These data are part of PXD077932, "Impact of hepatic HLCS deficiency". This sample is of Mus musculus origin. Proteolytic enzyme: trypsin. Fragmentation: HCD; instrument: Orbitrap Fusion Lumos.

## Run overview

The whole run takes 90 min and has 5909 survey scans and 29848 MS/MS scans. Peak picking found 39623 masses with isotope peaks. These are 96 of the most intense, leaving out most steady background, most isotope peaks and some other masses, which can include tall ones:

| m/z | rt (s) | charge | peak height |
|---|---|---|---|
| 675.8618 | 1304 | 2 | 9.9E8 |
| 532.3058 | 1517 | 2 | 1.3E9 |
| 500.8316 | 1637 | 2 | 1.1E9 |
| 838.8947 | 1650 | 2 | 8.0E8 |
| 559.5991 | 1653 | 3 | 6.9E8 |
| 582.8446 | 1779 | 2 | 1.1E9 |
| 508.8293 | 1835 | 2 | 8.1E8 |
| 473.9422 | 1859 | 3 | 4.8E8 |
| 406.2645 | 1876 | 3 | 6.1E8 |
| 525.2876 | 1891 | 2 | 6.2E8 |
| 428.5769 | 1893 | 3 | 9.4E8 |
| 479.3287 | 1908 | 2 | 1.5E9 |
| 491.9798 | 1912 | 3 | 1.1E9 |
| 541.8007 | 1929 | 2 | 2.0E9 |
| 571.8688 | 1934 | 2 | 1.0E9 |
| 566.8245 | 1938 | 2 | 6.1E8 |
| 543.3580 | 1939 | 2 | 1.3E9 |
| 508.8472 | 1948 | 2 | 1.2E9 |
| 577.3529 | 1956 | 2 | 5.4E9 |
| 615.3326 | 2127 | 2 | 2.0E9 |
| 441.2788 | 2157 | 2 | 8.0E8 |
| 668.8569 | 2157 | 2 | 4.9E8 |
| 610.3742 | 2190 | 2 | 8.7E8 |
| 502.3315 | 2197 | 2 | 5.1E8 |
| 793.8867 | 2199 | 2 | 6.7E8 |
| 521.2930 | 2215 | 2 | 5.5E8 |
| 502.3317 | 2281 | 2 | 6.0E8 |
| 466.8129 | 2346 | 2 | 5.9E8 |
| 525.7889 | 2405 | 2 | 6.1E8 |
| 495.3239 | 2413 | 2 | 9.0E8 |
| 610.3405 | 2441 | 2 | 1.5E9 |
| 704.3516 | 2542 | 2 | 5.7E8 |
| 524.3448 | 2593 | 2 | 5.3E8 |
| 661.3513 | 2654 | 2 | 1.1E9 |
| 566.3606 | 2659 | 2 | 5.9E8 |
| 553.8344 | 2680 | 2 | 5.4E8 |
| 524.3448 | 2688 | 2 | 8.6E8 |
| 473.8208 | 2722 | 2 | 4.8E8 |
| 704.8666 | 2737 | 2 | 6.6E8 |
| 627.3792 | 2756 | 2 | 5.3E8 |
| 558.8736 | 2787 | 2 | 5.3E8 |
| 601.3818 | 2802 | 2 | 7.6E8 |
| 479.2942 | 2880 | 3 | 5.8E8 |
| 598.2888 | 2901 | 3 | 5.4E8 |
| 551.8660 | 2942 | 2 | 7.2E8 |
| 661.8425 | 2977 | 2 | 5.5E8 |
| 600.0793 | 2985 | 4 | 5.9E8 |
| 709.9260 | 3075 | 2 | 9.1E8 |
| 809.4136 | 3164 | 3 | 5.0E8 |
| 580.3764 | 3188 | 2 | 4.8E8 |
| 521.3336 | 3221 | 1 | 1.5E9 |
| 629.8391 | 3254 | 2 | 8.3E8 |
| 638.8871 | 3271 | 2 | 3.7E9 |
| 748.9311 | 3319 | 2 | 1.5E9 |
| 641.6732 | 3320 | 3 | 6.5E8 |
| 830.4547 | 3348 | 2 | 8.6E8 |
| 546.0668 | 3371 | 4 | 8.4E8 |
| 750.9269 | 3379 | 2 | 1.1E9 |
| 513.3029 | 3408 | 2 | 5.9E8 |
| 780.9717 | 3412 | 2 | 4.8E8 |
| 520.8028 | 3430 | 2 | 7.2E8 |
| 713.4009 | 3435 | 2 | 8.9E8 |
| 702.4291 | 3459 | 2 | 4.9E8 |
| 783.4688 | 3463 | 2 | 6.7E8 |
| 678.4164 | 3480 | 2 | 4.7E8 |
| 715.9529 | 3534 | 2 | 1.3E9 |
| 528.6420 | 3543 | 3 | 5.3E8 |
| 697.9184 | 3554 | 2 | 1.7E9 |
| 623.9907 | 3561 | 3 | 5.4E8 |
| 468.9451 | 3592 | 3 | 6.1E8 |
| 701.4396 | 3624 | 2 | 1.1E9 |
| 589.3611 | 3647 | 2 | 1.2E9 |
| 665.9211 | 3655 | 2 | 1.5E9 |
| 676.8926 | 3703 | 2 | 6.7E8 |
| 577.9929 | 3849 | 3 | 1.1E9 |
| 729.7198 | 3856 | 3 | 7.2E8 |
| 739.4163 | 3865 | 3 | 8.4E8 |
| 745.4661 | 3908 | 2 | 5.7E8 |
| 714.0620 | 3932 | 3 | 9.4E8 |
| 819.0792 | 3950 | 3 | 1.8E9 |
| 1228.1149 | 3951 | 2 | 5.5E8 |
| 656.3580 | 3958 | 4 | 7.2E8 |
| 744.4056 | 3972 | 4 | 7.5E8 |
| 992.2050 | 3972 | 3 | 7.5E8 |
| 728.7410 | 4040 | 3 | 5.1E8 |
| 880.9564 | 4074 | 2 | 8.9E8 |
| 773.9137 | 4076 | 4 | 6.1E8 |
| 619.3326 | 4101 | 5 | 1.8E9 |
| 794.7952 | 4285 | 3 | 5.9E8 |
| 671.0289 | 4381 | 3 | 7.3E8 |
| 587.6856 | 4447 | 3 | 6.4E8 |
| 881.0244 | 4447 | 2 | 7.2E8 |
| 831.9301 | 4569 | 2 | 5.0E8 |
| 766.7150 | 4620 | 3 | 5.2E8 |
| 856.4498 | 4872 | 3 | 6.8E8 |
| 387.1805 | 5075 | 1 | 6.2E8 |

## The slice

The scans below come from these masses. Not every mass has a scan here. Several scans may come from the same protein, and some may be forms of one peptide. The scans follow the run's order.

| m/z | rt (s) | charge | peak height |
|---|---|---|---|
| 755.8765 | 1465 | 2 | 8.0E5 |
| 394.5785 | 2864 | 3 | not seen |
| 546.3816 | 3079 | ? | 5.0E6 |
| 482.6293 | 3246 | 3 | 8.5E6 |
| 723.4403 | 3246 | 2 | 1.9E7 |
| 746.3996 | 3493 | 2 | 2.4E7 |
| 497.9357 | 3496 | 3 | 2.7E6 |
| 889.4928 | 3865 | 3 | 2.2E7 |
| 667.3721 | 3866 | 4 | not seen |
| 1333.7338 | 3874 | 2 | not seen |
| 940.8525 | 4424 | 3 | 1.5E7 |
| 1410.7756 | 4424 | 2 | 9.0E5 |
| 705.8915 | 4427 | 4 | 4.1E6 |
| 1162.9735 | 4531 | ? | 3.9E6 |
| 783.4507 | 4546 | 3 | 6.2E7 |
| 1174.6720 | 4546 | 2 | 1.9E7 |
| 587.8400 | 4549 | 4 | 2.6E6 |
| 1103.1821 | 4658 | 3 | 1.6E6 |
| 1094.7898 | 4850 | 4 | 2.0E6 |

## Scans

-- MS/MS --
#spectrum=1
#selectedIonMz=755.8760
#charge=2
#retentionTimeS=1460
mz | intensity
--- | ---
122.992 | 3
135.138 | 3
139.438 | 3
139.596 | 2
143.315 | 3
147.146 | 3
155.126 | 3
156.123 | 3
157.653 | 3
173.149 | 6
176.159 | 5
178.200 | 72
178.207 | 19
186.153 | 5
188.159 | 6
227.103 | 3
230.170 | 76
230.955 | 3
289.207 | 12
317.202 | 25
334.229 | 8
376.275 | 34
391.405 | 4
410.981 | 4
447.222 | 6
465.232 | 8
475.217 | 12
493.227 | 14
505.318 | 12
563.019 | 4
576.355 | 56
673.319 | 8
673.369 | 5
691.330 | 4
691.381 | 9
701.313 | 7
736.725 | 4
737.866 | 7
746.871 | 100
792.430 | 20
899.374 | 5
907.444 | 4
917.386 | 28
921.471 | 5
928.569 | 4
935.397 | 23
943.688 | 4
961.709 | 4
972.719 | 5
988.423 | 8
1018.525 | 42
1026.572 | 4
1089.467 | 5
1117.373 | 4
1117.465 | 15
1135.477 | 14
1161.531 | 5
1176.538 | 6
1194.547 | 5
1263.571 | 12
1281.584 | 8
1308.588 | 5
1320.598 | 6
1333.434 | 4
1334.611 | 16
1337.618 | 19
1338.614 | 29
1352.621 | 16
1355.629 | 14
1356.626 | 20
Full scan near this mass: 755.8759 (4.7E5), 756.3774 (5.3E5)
Assignments: none
Suggested sequence: none found

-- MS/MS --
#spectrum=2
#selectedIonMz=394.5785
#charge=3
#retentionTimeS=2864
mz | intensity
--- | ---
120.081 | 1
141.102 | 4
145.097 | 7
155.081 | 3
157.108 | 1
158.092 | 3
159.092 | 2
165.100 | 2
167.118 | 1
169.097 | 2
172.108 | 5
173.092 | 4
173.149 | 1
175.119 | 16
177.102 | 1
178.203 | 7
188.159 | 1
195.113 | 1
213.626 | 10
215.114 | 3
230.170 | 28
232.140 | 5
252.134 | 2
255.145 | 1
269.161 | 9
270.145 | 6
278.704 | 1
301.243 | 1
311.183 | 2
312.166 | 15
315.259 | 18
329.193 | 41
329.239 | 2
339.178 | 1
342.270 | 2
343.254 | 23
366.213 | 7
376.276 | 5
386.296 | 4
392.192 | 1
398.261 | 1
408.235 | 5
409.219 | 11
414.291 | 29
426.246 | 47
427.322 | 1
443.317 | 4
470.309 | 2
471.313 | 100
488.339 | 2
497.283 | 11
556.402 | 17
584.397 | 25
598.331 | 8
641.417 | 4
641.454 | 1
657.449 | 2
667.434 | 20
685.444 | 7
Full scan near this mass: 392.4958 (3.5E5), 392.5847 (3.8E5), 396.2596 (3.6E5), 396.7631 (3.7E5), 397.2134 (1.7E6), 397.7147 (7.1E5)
Assignments:
| m/z | ion |
|---|---|
| 175.119 | y1 +R |
| 232.140 | y2 +G |
| 329.193 | y3 +P |
| 165.100 | y3²⁺ |
| 426.246 | y4 +P |
| 213.626 | y4²⁺ |
| 497.283 | y5 +A |
| 598.331 | y6 +T |
| 343.254 | b1 +(+229.16)-I |
| 414.291 | b2 +A |
| 471.313 | b3 +G |
| 584.397 | b4 +I |
| 685.444 | b5 +T |
| 157.108 | y1-H2O |
| 158.092 | y1-NH3 |
| 215.114 | y2-NH3 |
| 311.183 | y3-H2O |
| 312.166 | y3-NH3 |
| 408.235 | y4-H2O |
| 409.219 | y4-NH3 |
| 667.434 | b5-H2O |
| 315.259 | a1 |
| 386.296 | a2 |
| 443.317 | a3 |
| 556.402 | a4 |
| 657.449 | a5 |
| 141.102 | AP-CO internal |
| 145.097 | TA-CO internal |
| 155.081 | PG internal |
| 167.118 | PP-CO internal |
| 169.097 | AP internal |
| 173.092 | TA internal |
| 195.113 | PP internal |
| 252.134 | PPG internal |
| 270.145 | TAP internal |
| 230.170 | whole tag |
Suggested sequence: (+229.16)-IAGITAPPGR, 0.99

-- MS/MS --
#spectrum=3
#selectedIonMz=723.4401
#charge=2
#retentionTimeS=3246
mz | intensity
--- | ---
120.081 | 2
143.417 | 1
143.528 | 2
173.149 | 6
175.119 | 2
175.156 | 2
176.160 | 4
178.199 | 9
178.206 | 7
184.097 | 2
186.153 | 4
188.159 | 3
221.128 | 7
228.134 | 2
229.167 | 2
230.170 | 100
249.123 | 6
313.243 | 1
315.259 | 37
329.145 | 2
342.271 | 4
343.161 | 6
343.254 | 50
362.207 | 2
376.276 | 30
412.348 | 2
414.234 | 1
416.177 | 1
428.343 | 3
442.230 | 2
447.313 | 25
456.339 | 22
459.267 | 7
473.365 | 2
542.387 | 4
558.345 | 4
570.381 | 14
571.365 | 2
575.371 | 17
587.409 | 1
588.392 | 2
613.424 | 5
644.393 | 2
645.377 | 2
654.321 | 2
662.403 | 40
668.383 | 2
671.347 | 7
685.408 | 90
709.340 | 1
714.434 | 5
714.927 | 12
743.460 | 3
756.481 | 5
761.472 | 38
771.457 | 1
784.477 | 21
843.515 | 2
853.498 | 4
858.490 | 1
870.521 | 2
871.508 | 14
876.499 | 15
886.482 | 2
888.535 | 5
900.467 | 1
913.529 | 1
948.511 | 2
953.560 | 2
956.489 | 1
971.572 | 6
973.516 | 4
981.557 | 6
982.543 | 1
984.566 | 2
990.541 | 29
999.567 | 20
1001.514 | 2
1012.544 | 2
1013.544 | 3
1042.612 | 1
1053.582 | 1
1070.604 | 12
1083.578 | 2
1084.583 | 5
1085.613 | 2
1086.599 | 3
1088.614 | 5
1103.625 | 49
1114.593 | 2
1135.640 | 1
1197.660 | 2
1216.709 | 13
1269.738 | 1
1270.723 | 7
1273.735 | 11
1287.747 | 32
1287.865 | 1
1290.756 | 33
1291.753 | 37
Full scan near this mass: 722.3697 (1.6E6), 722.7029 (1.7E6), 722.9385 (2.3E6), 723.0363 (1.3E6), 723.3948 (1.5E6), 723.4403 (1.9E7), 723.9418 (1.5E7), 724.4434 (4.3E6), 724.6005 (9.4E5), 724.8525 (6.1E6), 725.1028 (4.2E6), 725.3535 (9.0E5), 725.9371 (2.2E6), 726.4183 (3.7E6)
Assignments:
| m/z | ion |
|---|---|
| 376.276 | y1 +K(+229.16) |
| 447.313 | y2 +A |
| 575.371 | y3 +Q |
| 662.403 | y4 +S |
| 761.472 | y5 +V |
| 876.499 | y6 +D |
| 990.541 | y7 +N |
| 1103.625 | y8 +L |
| 343.254 | b1 +(+229.16)-I |
| 456.339 | b2 +L |
| 570.381 | b3 +N |
| 685.408 | b4 +D |
| 784.477 | b5 +V |
| 871.508 | b6 +S |
| 999.567 | b7 +Q |
| 1070.604 | b8 +A |
| 558.345 | y3-NH3 |
| 644.393 | y4-H2O |
| 645.377 | y4-NH3 |
| 743.460 | y5-H2O |
| 858.490 | y6-H2O |
| 973.516 | y7-NH3 |
| 1085.613 | y8-H2O |
| 1086.599 | y8-NH3 |
| 668.383 | b4-NH3 |
| 853.498 | b6-H2O |
| 981.557 | b7-H2O |
| 982.543 | b7-NH3 |
| 1053.582 | b8-NH3 |
| 315.259 | a1 |
| 428.343 | a2 |
| 542.387 | a3 |
| 756.481 | a5 |
| 843.515 | a6 |
| 971.572 | a7 |
| 1042.612 | a8 |
| 714.434 | p-H2O²⁺ |
| 714.927 | p-NH3²⁺ |
| 228.134 | LN internal |
| 329.145 | NDV internal |
| 343.161 | LND internal |
| 416.177 | NDVS internal |
| 442.230 | LNDV internal |
| 230.170 | whole tag |
Suggested sequence: (+229.16)-ILNDVSQAK(+229.16), 0.99

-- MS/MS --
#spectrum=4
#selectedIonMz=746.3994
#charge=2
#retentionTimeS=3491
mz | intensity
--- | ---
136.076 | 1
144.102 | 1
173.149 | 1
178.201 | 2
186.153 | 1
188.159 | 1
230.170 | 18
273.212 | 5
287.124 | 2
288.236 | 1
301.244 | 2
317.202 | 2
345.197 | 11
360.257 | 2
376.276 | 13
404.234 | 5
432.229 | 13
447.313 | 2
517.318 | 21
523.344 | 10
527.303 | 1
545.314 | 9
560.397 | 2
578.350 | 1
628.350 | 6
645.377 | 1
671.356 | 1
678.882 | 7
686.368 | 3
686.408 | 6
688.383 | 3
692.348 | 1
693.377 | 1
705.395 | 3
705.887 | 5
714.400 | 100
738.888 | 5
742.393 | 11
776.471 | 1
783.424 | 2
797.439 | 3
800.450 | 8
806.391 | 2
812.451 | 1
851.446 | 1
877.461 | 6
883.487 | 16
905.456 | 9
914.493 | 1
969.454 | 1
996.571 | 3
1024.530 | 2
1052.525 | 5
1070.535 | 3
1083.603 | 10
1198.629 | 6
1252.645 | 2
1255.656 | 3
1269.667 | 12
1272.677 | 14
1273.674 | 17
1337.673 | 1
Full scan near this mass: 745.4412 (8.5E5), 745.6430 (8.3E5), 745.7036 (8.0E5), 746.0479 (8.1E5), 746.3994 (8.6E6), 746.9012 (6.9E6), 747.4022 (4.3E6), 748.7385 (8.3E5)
Assignments:
| m/z | ion |
|---|---|
| 376.276 | y1 +K(+229.16) |
| 523.344 | y2 +F |
| 686.408 | y3 +Y |
| 800.450 | y4 +N |
| 345.197 | b1 +(+229.16)-D |
| 432.229 | b2 +S |
| 545.314 | b3 +I |
| 692.348 | b4 +M(+15.99) |
| 806.391 | b5 +N |
| 969.454 | b6 +Y |
| 783.424 | y4-NH3 |
| 883.487 | y5-CH4SO |
| 996.571 | y6-CH4SO |
| 1083.603 | y7-CH4SO |
| 527.303 | b3-H2O |
| 628.350 | b4-CH4SO |
| 742.393 | b5-CH4SO |
| 905.456 | b6-CH4SO |
| 1052.525 | b7-CH4SO |
| 317.202 | a1 |
| 404.234 | a2 |
| 517.318 | a3 |
| 714.400 | p-CH4SO²⁺ |
| 136.076 | Y immonium |
| 230.170 | whole tag |
Suggested sequence: (+229.16)-DSIM(+15.99)NYFK(+229.16), 0.99

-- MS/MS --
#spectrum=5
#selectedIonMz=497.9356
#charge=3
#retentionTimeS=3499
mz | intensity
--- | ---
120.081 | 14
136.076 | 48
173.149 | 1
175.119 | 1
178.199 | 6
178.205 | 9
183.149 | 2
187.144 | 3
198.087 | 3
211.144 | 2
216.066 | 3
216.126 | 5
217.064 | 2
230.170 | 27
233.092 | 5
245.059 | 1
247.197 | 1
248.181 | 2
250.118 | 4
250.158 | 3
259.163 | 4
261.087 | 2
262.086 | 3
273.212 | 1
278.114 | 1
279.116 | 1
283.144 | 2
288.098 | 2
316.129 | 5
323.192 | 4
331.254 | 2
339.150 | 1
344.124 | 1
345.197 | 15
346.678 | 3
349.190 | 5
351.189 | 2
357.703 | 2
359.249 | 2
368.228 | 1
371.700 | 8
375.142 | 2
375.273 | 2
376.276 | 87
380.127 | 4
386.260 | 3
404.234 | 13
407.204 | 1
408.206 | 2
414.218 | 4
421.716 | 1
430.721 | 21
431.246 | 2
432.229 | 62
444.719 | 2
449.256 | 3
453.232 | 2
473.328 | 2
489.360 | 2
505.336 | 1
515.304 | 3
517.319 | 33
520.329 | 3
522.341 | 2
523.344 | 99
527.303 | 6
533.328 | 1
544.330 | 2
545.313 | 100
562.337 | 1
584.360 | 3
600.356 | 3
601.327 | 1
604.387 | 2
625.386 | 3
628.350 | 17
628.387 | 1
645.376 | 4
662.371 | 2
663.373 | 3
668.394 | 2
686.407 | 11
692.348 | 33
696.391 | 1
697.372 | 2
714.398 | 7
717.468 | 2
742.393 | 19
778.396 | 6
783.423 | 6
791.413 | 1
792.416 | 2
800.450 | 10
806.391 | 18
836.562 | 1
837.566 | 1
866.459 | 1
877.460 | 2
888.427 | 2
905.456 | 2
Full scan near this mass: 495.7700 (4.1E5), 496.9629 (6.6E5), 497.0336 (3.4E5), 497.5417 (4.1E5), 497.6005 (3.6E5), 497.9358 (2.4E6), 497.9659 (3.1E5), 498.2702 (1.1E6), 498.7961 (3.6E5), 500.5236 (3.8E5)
The same neutral mass as scan 4, in a different charge state and at about the same time. Recurring here: that scan's b2, b3, b4, b5, y1, y2, y3 and y4.
Assignments:
| m/z | ion |
|---|---|
| 376.276 | y1 +K(+229.16) |
| 523.344 | y2 +F |
| 686.407 | y3 +Y |
| 800.450 | y4 +N |
| 345.197 | b1 +(+229.16)-D |
| 432.229 | b2 +S |
| 545.313 | b3 +I |
| 692.348 | b4 +M(+15.99) |
| 806.391 | b5 +N |
| 359.249 | y1-NH3 |
| 505.336 | y2-H2O |
| 668.394 | y3-H2O |
| 783.423 | y4-NH3 |
| 414.218 | b2-H2O |
| 527.303 | b3-H2O |
| 628.350 | b4-CH4SO |
| 742.393 | b5-CH4SO |
| 905.456 | b6-CH4SO |
| 404.234 | a2 |
| 517.319 | a3 |
| 778.396 | a5 |
| 250.118 | NY-CO internal |
| 262.086 | M(+15.99)N internal |
| 278.114 | NY internal |
| 120.081 | F immonium |
| 136.076 | Y immonium |
| 230.170 | whole tag |
Suggested sequence: (+229.16)-DSIM(+15.99)NYFK(+229.16), 0.99

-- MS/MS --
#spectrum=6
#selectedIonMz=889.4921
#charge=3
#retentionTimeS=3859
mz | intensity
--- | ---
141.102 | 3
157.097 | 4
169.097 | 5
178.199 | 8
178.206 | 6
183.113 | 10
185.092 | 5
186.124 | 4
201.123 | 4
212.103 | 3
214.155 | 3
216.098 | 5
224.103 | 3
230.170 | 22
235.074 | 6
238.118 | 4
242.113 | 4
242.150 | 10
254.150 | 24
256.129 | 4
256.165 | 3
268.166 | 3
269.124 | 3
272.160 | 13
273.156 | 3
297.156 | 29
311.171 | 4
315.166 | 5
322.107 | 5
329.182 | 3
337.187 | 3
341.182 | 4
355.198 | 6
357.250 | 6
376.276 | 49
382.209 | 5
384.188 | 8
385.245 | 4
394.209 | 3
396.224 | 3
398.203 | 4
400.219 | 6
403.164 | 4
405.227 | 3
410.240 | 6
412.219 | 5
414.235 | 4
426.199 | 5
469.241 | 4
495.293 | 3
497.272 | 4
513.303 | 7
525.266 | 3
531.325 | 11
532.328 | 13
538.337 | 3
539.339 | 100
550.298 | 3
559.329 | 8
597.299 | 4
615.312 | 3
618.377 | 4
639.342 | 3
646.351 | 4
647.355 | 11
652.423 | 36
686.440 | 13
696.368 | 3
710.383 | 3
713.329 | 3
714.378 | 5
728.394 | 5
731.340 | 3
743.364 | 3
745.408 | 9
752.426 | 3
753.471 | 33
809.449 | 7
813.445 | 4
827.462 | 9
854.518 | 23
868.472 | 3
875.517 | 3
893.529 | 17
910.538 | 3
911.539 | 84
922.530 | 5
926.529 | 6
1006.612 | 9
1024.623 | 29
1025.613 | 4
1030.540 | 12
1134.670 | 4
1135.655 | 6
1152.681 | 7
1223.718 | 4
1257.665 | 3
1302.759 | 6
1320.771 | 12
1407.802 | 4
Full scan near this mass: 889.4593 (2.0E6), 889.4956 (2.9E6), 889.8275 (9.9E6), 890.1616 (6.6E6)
Assignments:
| m/z | ion |
|---|---|
| 376.276 | y1 +K(+229.16) |
| 539.339 | y2 +Y |
| 652.423 | y3 +I |
| 753.471 | y4 +T |
| 854.518 | y5 +T |
| 911.539 | y6 +G |
| 1024.623 | y7 +L |
| 1152.681 | y8 +Q |
| 1223.718 | y9 +A |
| 1320.771 | y10 +P |
| 1407.802 | y11 +S |
| 201.123 | b2 +IS |
| 272.160 | b3 +A |
| 385.245 | b4 +L |
| 513.303 | b5 +Q |
| 728.394 | b8 +SAG |
| 827.462 | b9 +V |
| 926.529 | b10 +V |
| 893.529 | y6-H2O |
| 1006.612 | y7-H2O |
| 1134.670 | y8-H2O |
| 1135.655 | y8-NH3 |
| 1302.759 | y10-H2O |
| 183.113 | b2-H2O |
| 254.150 | b3-H2O |
| 495.293 | b5-H2O |
| 710.383 | b8-H2O |
| 809.449 | b9-H2O |
| 357.250 | a4 |
| 141.102 | PA-CO internal |
| 157.097 | GV internal |
| 169.097 | PA internal |
| 185.092 | SP internal |
| 214.155 | LQ-CO internal |
| 216.098 | QS internal |
| 235.074 | SM(+15.99) internal |
| 238.118 | SPA-H2O internal |
| 242.150 | LQ internal |
| 256.129 | SPA internal |
| 256.165 | GVV internal |
| 297.156 | PAQ internal |
| 311.171 | LQS-H2O internal |
| 315.166 | SAGV internal |
| 322.107 | SM(+15.99)S internal |
| 329.182 | LQS internal |
| 384.188 | SPAQ internal |
| 400.219 | SALQ internal |
| 403.164 | M(+15.99)SPA internal |
| 410.240 | PAQL internal |
| 230.170 | whole tag |
Suggested sequence: ISALQSAGVVVSM(+15.99)SPAQLGTTIYK(+229.16), 0.99

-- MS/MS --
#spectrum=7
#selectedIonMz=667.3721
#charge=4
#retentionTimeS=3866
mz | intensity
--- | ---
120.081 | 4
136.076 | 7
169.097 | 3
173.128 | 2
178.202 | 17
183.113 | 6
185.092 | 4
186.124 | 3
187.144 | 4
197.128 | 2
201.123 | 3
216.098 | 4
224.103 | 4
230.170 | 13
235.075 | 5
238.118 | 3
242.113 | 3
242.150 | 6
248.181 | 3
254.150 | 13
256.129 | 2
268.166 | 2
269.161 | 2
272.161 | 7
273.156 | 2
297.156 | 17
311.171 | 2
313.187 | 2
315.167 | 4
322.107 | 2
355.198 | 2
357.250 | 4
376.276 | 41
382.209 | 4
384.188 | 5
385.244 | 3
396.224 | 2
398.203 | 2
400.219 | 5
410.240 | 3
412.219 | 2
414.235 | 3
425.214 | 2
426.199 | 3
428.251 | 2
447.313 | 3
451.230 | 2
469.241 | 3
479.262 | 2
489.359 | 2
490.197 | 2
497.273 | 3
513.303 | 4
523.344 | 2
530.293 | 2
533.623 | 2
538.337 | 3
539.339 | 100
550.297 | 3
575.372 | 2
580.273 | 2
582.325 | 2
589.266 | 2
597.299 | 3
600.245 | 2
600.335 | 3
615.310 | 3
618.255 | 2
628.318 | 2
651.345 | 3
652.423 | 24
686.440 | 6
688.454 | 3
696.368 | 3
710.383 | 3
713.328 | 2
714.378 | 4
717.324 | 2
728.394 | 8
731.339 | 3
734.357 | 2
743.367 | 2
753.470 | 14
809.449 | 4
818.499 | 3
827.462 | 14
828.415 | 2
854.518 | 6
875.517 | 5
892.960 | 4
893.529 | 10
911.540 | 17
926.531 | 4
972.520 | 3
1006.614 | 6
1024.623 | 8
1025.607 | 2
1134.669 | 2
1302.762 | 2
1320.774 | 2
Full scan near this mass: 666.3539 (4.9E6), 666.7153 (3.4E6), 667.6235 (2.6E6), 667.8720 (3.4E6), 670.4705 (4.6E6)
The same neutral mass as scan 6, at another charge and at about the same time. The peaks in common include that scan's y1, y2, y3, y4, y5, y6, y7 and y10.
Assignments:
| m/z | ion |
|---|---|
| 376.276 | y1 +K(+229.16) |
| 539.339 | y2 +Y |
| 652.423 | y3 +I |
| 753.470 | y4 +T |
| 854.518 | y5 +T |
| 911.540 | y6 +G |
| 1024.623 | y7 +L |
| 1320.774 | y10 +PAQ |
| 201.123 | b2 +IS |
| 272.161 | b3 +A |
| 385.244 | b4 +L |
| 513.303 | b5 +Q |
| 600.335 | b6 +S |
| 728.394 | b8 +AG |
| 827.462 | b9 +V |
| 926.531 | b10 +V |
| 1025.607 | b11 +V |
| 893.529 | y6-H2O |
| 1006.614 | y7-H2O |
| 1134.669 | y8-H2O |
| 1302.762 | y10-H2O |
| 183.113 | b2-H2O |
| 254.150 | b3-H2O |
| 582.325 | b6-H2O |
| 710.383 | b8-H2O |
| 809.449 | b9-H2O |
| 173.128 | a2 |
| 357.250 | a4 |
| 169.097 | PA internal |
| 185.092 | SP internal |
| 216.098 | QS internal |
| 235.075 | SM(+15.99) internal |
| 238.118 | SPA-H2O internal |
| 242.150 | LQ internal |
| 256.129 | SPA internal |
| 297.156 | PAQ internal |
| 313.187 | ALQ internal |
| 315.167 | SAGV internal |
| 322.107 | SM(+15.99)S internal |
| 384.188 | SPAQ internal |
| 400.219 | SALQ internal |
| 410.240 | PAQL internal |
| 136.076 | Y immonium |
| 230.170 | whole tag |
Suggested sequence: ISALQSAGVVVSM(+15.99)SPAQLGTTIYK(+229.16), 0.98

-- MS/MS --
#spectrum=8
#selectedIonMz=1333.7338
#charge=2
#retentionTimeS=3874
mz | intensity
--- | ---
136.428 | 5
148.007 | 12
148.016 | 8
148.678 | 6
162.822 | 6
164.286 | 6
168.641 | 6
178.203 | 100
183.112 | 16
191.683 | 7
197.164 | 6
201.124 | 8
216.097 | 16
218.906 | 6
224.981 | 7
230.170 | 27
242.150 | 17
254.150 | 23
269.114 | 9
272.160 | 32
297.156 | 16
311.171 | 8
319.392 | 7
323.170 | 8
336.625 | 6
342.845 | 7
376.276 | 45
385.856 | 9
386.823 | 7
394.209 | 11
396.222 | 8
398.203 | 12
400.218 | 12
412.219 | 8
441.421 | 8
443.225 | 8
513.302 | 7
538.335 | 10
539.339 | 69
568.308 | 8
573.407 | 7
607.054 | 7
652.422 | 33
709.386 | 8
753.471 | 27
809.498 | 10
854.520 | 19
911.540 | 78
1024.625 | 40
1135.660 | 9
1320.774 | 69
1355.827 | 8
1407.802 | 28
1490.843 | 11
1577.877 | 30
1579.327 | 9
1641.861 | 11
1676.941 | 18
Same neutral mass as scan 6, at another charge and at about the same time. The peaks in common include scan 6's y2, y3, y4, y5, y6, y7, y10 and y11.
Assignments:
| m/z | ion |
|---|---|
| 376.276 | y1 +K(+229.16) |
| 539.339 | y2 +Y |
| 652.422 | y3 +I |
| 753.471 | y4 +T |
| 854.520 | y5 +T |
| 911.540 | y6 +G |
| 1024.625 | y7 +L |
| 1320.774 | y10 +PAQ |
| 1407.802 | y11 +S |
| 1641.861 | y13 +SM(+15.99) |
| 201.124 | b2 +IS |
| 272.160 | b3 +A |
| 513.302 | b5 +LQ |
| 1135.660 | y8-NH3 |
| 1490.843 | y12-CH4SO |
| 1577.877 | y13-CH4SO |
| 1676.941 | y14-CH4SO |
| 183.112 | b2-H2O |
| 254.150 | b3-H2O |
| 216.097 | QS internal |
| 242.150 | LQ internal |
| 297.156 | PAQ internal |
| 400.218 | SALQ internal |
| 568.308 | PAQLGT internal |
| 230.170 | whole tag |
Suggested sequence: ISALQSAGVVVSM(+15.99)SPAQLGTTIYK(+229.16), 0.99

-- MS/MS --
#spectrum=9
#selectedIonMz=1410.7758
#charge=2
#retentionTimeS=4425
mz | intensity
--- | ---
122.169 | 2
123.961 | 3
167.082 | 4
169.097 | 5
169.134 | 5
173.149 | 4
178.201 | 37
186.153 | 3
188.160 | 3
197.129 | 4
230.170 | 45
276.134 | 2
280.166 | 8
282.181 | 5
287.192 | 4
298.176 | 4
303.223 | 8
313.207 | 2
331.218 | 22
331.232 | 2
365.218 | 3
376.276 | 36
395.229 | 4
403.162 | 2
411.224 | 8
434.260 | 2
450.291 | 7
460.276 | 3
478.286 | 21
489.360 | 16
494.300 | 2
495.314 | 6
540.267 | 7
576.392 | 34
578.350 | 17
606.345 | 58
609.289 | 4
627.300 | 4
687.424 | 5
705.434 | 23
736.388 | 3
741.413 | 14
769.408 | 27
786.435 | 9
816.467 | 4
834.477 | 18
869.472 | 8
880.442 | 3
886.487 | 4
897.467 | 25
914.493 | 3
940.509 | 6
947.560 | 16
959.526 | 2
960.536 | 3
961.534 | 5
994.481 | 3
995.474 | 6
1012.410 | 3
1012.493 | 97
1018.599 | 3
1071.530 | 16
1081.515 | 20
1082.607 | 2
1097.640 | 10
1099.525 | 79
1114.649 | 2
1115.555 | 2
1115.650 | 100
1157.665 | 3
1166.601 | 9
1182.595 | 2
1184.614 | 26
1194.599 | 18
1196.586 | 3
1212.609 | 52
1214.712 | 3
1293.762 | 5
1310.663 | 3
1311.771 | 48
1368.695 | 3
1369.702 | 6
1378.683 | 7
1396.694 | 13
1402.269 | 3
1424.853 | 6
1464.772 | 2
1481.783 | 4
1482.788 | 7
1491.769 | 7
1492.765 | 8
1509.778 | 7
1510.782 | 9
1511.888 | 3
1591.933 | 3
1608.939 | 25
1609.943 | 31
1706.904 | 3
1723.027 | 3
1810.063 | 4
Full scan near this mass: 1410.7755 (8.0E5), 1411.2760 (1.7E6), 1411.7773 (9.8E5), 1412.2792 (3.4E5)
Assignments:
| m/z | ion |
|---|---|
| 376.276 | y1 +K(+229.16) |
| 489.360 | y2 +L |
| 576.392 | y3 +S |
| 705.434 | y4 +E |
| 834.477 | y5 +E |
| 947.560 | y6 +L |
| 1018.599 | y7 +A |
| 1115.650 | y8 +P |
| 1214.712 | y9 +V |
| 1311.771 | y10 +P |
| 1424.853 | y11 +L |
| 1511.888 | y12 +S |
| 1608.939 | y13 +P |
| 331.218 | b1 +(+229.16)-T |
| 478.286 | b2 +F |
| 606.345 | b3 +Q |
| 769.408 | b4 +Y |
| 897.467 | b5 +Q |
| 1012.493 | b6 +D |
| 1099.525 | b7 +S |
| 1212.609 | b8 +L |
| 1396.694 | b10 +PS |
| 1509.778 | b11 +L |
| 687.424 | y4-H2O |
| 816.467 | y5-H2O |
| 1097.640 | y8-H2O |
| 1293.762 | y10-H2O |
| 460.276 | b2-H2O |
| 880.442 | b5-NH3 |
| 994.481 | b6-H2O |
| 995.474 | b6-NH3 |
| 1081.515 | b7-H2O |
| 1194.599 | b8-H2O |
| 1378.683 | b10-H2O |
| 1491.769 | b11-H2O |
| 1492.765 | b11-NH3 |
| 303.223 | a1 |
| 450.291 | a2 |
| 578.350 | a3 |
| 741.413 | a4 |
| 869.472 | a5 |
| 1071.530 | a7 |
| 1184.614 | a8 |
| 1368.695 | a10 |
| 1481.783 | a11 |
| 1402.269 | p-NH3²⁺ |
| 169.097 | PA internal |
| 169.134 | PV-CO internal |
| 197.129 | PV internal |
| 276.134 | FQ internal |
| 280.166 | SLP-H2O internal |
| 282.181 | PAL internal |
| 298.176 | SLP internal |
| 365.218 | PVPA internal |
| 395.229 | PSLP internal |
| 411.224 | PALE internal |
| 494.300 | PSLPV internal |
| 540.267 | PALEE internal |
| 627.300 | PALEES internal |
| 230.170 | whole tag |
| 1510.782 | b11 iso1 |
| 1609.943 | y13 iso1 |
Suggested sequence: (+229.16)-TFQYQDSLPSLPVPALEESLK(+229.16), 0.99

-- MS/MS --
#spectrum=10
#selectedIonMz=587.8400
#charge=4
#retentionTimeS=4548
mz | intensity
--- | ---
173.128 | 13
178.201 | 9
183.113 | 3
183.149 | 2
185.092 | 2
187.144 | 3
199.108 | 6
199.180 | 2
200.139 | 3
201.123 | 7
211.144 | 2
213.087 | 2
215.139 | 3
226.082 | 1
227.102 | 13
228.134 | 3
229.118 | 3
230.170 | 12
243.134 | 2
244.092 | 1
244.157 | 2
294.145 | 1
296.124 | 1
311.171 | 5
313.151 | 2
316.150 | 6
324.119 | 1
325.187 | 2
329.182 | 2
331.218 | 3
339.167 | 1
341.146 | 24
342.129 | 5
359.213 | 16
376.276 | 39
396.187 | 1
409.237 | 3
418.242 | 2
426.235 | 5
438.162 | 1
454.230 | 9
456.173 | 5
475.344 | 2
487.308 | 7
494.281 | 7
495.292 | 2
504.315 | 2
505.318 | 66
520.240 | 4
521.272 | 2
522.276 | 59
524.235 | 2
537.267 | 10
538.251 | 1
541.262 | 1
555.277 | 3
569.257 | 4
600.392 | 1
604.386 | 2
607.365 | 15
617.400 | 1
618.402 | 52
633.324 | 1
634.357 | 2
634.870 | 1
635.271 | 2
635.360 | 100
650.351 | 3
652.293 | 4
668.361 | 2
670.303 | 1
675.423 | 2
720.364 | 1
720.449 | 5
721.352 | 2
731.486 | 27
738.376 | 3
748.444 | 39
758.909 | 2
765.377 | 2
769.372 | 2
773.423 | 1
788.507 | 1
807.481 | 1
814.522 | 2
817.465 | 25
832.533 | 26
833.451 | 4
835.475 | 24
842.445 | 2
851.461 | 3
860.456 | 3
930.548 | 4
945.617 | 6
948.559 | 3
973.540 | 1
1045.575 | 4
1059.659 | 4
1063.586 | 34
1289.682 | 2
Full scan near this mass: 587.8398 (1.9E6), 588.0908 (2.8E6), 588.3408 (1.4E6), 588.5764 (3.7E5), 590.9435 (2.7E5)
Assignments:
| m/z | ion |
|---|---|
| 376.276 | y1 +K(+229.16) |
| 505.318 | y2 +E |
| 618.402 | y3 +L |
| 731.486 | y4 +L |
| 832.533 | y5 +T |
| 945.617 | y6 +L |
| 1059.659 | y7 +N |
| 359.213 | b1 +(+229.16)-E |
| 522.276 | b2 +Y |
| 635.360 | b3 +L |
| 748.444 | b4 +I |
| 835.475 | b5 +S |
| 948.559 | b6 +L |
| 1063.586 | b7 +D |
| 1289.682 | b9 +PE |
| 487.308 | y2-H2O |
| 244.157 | y2-H2O²⁺ |
| 600.392 | y3-H2O |
| 814.522 | y5-H2O |
| 634.870 | y9-NH3²⁺ |
| 817.465 | b5-H2O |
| 930.548 | b6-H2O |
| 1045.575 | b7-H2O |
| 331.218 | a1 |
| 494.281 | a2 |
| 607.365 | a3 |
| 720.449 | a4 |
| 807.481 | a5 |
| 173.128 | IS-CO internal |
| 183.113 | IS-H2O internal |
| 185.092 | DP-CO internal |
| 187.144 | LT-CO internal |
| 199.108 | PE-CO internal |
| 200.139 | NL-CO internal |
| 201.123 | IS internal |
| 213.087 | DP internal |
| 215.139 | LT internal |
| 226.082 | EN-H2O internal |
| 227.102 | PE internal |
| 228.134 | NL internal |
| 229.118 | LD internal |
| 243.134 | LE internal |
| 244.092 | EN internal |
| 311.171 | NLT-H2O internal |
| 316.150 | SLD internal |
| 324.119 | DPE-H2O internal |
| 329.182 | NLT internal |
| 341.146 | PEN internal |
| 342.129 | DPE internal |
| 454.230 | PENL internal |
| 456.173 | DPEN internal |
| 555.277 | PENLT internal |
| 668.361 | PENLTL internal |
| 230.170 | whole tag |
Suggested sequence: (+229.16)-EYLISLDPENLTLLEK(+229.16), 0.99
Likely co-fragmented peptide: (+229.16)-SLDLDSIIAEVK(+229.16)/3 at m/z 587.69, with y2 475.344, y3 604.386, y4 675.423, b5 773.423, y5 788.507, b6 860.456, b7 973.540

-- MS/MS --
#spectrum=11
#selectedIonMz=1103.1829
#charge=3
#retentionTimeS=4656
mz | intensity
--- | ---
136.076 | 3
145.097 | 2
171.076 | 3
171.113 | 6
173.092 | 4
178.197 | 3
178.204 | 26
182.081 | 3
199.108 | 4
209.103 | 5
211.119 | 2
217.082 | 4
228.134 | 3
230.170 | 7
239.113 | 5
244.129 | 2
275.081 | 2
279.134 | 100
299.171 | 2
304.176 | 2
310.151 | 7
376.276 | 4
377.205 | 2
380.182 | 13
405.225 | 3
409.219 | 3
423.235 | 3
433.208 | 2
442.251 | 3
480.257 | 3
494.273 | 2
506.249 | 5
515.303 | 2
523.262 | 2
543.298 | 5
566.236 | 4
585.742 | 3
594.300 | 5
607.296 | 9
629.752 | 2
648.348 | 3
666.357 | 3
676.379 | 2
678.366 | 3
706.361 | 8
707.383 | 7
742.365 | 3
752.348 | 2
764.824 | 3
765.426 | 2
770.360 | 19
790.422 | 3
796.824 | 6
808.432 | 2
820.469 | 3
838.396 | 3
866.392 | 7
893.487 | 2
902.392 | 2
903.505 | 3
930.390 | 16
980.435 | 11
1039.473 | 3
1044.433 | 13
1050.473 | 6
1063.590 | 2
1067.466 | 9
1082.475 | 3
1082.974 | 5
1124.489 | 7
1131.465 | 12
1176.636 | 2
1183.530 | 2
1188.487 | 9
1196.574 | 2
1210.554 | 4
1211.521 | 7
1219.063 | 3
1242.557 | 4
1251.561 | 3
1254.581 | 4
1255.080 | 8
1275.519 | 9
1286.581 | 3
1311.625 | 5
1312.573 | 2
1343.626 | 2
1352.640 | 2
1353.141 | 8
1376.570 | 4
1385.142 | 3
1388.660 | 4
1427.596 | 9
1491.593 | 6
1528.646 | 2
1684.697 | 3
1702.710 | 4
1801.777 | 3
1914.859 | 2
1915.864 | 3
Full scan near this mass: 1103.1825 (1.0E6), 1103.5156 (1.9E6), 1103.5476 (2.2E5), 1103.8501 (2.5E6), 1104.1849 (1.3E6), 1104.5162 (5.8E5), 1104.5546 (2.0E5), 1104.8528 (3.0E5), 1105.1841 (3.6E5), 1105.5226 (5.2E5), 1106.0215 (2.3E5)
Assignments:
| m/z | ion |
|---|---|
| 182.081 | y1 +Y |
| 279.134 | y2 +P |
| 380.182 | y3 +T |
| 377.205 | b1 +(+229.16)-M(+15.99) |
| 506.249 | b2 +E |
| 607.296 | b3 +T |
| 770.360 | b4 +Y |
| 930.390 | b5 +C(+57.02) |
| 1044.433 | b6 +N |
| 1131.465 | b7 +S |
| 1188.487 | b8 +G |
| 1275.519 | b9 +S |
| 1376.570 | b10 +T |
| 1491.593 | b11 +D |
| 1286.581 | b22²⁺ |
| 433.208 | y4-H2O |
| 442.251 | b2-CH4SO |
| 543.298 | b3-CH4SO |
| 706.361 | b4-CH4SO |
| 752.348 | b4-H2O |
| 866.392 | b5-CH4SO |
| 980.435 | b6-CH4SO |
| 1067.466 | b7-CH4SO |
| 1124.489 | b8-CH4SO |
| 1211.521 | b9-CH4SO |
| 1312.573 | b10-CH4SO |
| 1427.596 | b11-CH4SO |
| 1528.646 | b12-CH4SO |
| 1702.710 | b14-CH4SO |
| 1801.777 | b15-CH4SO |
| 1914.859 | b16-CH4SO |
| 1242.557 | b21-NH3²⁺ |
| 1385.142 | b24-NH3²⁺ |
| 742.365 | a4 |
| 902.392 | a5 |
| 145.097 | TA-CO internal |
| 171.113 | AV internal |
| 173.092 | TA internal |
| 199.108 | TP internal |
| 209.103 | HA internal |
| 211.119 | TH-CO internal |
| 217.082 | TD internal |
| 228.134 | IN internal |
| 239.113 | TH internal |
| 244.129 | TAA internal |
| 275.081 | C(+57.02)N internal |
| 299.171 | INA internal |
| 310.151 | THA internal |
| 409.219 | AVTH internal |
| 423.235 | THAL internal |
| 136.076 | Y immonium |
| 230.170 | whole tag |
| 1915.864 | b16-CH4SO iso1 |
Suggested sequence: (+229.16)-M(+15.99)ETYC(+57.02)NSGSTDTSSVINAVTHALTAATPY, 0.99

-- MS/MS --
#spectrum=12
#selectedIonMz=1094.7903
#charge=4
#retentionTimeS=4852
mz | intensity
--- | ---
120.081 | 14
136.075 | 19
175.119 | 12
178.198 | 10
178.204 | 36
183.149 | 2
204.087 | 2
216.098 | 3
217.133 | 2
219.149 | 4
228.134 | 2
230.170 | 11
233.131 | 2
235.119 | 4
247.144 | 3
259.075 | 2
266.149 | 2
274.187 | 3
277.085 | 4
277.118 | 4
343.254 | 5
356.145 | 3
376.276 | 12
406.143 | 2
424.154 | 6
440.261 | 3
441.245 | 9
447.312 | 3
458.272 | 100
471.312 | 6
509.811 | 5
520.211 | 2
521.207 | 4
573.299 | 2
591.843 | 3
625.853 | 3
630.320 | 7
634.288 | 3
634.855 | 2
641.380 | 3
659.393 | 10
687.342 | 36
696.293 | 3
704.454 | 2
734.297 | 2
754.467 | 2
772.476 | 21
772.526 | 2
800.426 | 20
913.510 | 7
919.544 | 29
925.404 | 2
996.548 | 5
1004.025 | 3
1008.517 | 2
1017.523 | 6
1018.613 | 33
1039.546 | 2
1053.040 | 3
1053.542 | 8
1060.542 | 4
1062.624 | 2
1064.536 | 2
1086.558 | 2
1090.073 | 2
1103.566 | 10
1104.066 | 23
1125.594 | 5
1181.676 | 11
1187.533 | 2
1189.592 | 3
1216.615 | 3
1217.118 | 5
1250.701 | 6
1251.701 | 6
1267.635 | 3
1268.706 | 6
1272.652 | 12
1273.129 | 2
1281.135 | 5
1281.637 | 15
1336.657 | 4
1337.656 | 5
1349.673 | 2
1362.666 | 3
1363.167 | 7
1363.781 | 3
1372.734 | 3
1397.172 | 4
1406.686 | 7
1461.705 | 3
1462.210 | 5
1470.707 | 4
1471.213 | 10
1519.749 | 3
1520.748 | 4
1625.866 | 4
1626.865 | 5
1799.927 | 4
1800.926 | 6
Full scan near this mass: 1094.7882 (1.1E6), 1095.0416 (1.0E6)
Assignments:
| m/z | ion |
|---|---|
| 175.119 | y1 +R |
| 274.187 | y2 +V |
| 458.272 | y4 +PS |
| 573.299 | y5 +D |
| 630.320 | y6 +G |
| 687.342 | y7 +G |
| 800.426 | y8 +L |
| 913.510 | y9 +L |
| 1060.542 | y10 +M(+15.99) |
| 1189.592 | y11 +E |
| 1336.657 | y12 +F |
| 343.254 | b1 +(+229.16)-I |
| 471.312 | b2 +Q |
| 659.393 | b4 +TS |
| 772.476 | b5 +L |
| 919.544 | b6 +F |
| 1018.613 | b7 +V |
| 1181.676 | b8 +Y |
| 1268.706 | b9 +S |
| 1625.866 | b12 +IED |
| 1799.927 | b14 +SS |
| 1017.523 | b16²⁺ +PH |
| 1053.040 | b17²⁺ +A |
| 1103.566 | b18²⁺ +T |
| 1216.615 | b20²⁺ +PE |
| 1281.135 | b21²⁺ +E |
| 1362.666 | b22²⁺ +Y |
| 1519.749 | b25²⁺ +SQV |
| 440.261 | y4-H2O |
| 441.245 | y4-NH3 |
| 996.548 | y10-CH4SO |
| 1125.594 | y11-CH4SO |
| 1272.652 | y12-CH4SO |
| 641.380 | b4-H2O |
| 754.467 | b5-H2O |
| 1250.701 | b9-H2O |
| 1363.781 | b10-H2O |
| 1008.517 | b16-H2O²⁺ |
| 1397.172 | b23-H2O²⁺ |
| 1461.705 | b24-NH3²⁺ |
| 216.098 | SQ internal |
| 219.149 | FV-CO internal |
| 228.134 | QV internal |
| 235.119 | PH internal |
| 247.144 | FV internal |
| 259.075 | EM(+15.99)-H2O internal |
| 277.085 | EM(+15.99) internal |
| 277.118 | FE internal |
| 356.145 | PEE internal |
| 406.143 | FEM(+15.99)-H2O internal |
| 424.154 | FEM(+15.99) internal |
| 734.297 | PEEYSQ internal |
| 120.081 | F immonium |
| 136.075 | Y immonium |
| 230.170 | whole tag |
| 1053.542 | b17²⁺ iso1 |
| 1104.066 | b18²⁺ iso1 |
| 1217.118 | b20²⁺ iso1 |
| 1251.701 | b9-H2O iso1 |
| 1281.637 | b21²⁺ iso1 |
| 1337.656 | y12 iso1 |
| 1363.167 | b22²⁺ iso1 |
| 1462.210 | b24-NH3²⁺ iso1 |
| 1626.865 | b12 iso1 |
| 1800.926 | b14 iso1 |
Suggested sequence: (+229.16)-IQTSLFVYSIEDSSPHATPEEYSQVFEM(+15.99)LLGGDPSVR picked at isotope +2, 0.99

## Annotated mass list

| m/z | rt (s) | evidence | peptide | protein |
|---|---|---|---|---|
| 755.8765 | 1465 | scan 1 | unlabelled | - |
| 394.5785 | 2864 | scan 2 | (+229.16)-IAGITAPPGR | Suclg1 |
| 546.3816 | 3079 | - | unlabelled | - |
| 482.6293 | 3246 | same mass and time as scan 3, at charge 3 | (+229.16)-ILNDVSQAK(+229.16) | Crot |
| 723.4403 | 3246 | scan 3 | (+229.16)-ILNDVSQAK(+229.16) | Crot |
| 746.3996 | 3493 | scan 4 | (+229.16)-DSIM(+15.99)NYFK(+229.16) | Crot |
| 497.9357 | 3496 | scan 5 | (+229.16)-DSIM(+15.99)NYFK(+229.16) | Crot |
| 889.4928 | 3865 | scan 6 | ISALQSAGVVVSM(+15.99)SPAQLGTTIYK(+229.16) | Suclg1 |
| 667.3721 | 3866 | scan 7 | ISALQSAGVVVSM(+15.99)SPAQLGTTIYK(+229.16) | Suclg1 |
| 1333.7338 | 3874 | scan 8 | ISALQSAGVVVSM(+15.99)SPAQLGTTIYK(+229.16) | Suclg1 |
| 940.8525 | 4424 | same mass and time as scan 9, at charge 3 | (+229.16)-TFQYQDSLPSLPVPALEESLK(+229.16) | Crot |
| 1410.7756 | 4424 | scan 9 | (+229.16)-TFQYQDSLPSLPVPALEESLK(+229.16) | Crot |
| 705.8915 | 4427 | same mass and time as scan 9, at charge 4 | (+229.16)-TFQYQDSLPSLPVPALEESLK(+229.16) | Crot |
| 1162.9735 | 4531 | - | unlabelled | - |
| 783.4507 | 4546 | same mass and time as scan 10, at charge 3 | (+229.16)-EYLISLDPENLTLLEK(+229.16) | Crot |
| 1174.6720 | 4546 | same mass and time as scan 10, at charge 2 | (+229.16)-EYLISLDPENLTLLEK(+229.16) | Crot |
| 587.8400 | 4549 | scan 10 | (+229.16)-EYLISLDPENLTLLEK(+229.16) | Crot |
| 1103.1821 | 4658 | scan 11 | (+229.16)-M(+15.99)ETYC(+57.02)NSGSTDTSSVINAVTHALTAATPY | Bdh1 |
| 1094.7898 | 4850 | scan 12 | (+229.16)-IQTSLFVYSIEDSSPHATPEEYSQVFEM(+15.99)LLGGDPSVR picked at isotope +2 | Crot |

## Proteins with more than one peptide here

- Scans 2, 6, 7 and 8: 2 peptides of Succinate--CoA ligase [ADP/GDP-forming] subunit alpha, mitochondrial (Suclg1, Q9WUM5). These scans cover residues 286-295 and 315-338 of its 346 residues.
- Scans 3, 4, 5, 9, 10 and 12: 5 peptides of Peroxisomal carnitine O-octanoyltransferase (Crot, Q9DC50). These scans cover residues 13-33, 174-181, 253-305 and 376-384 of its 612 residues.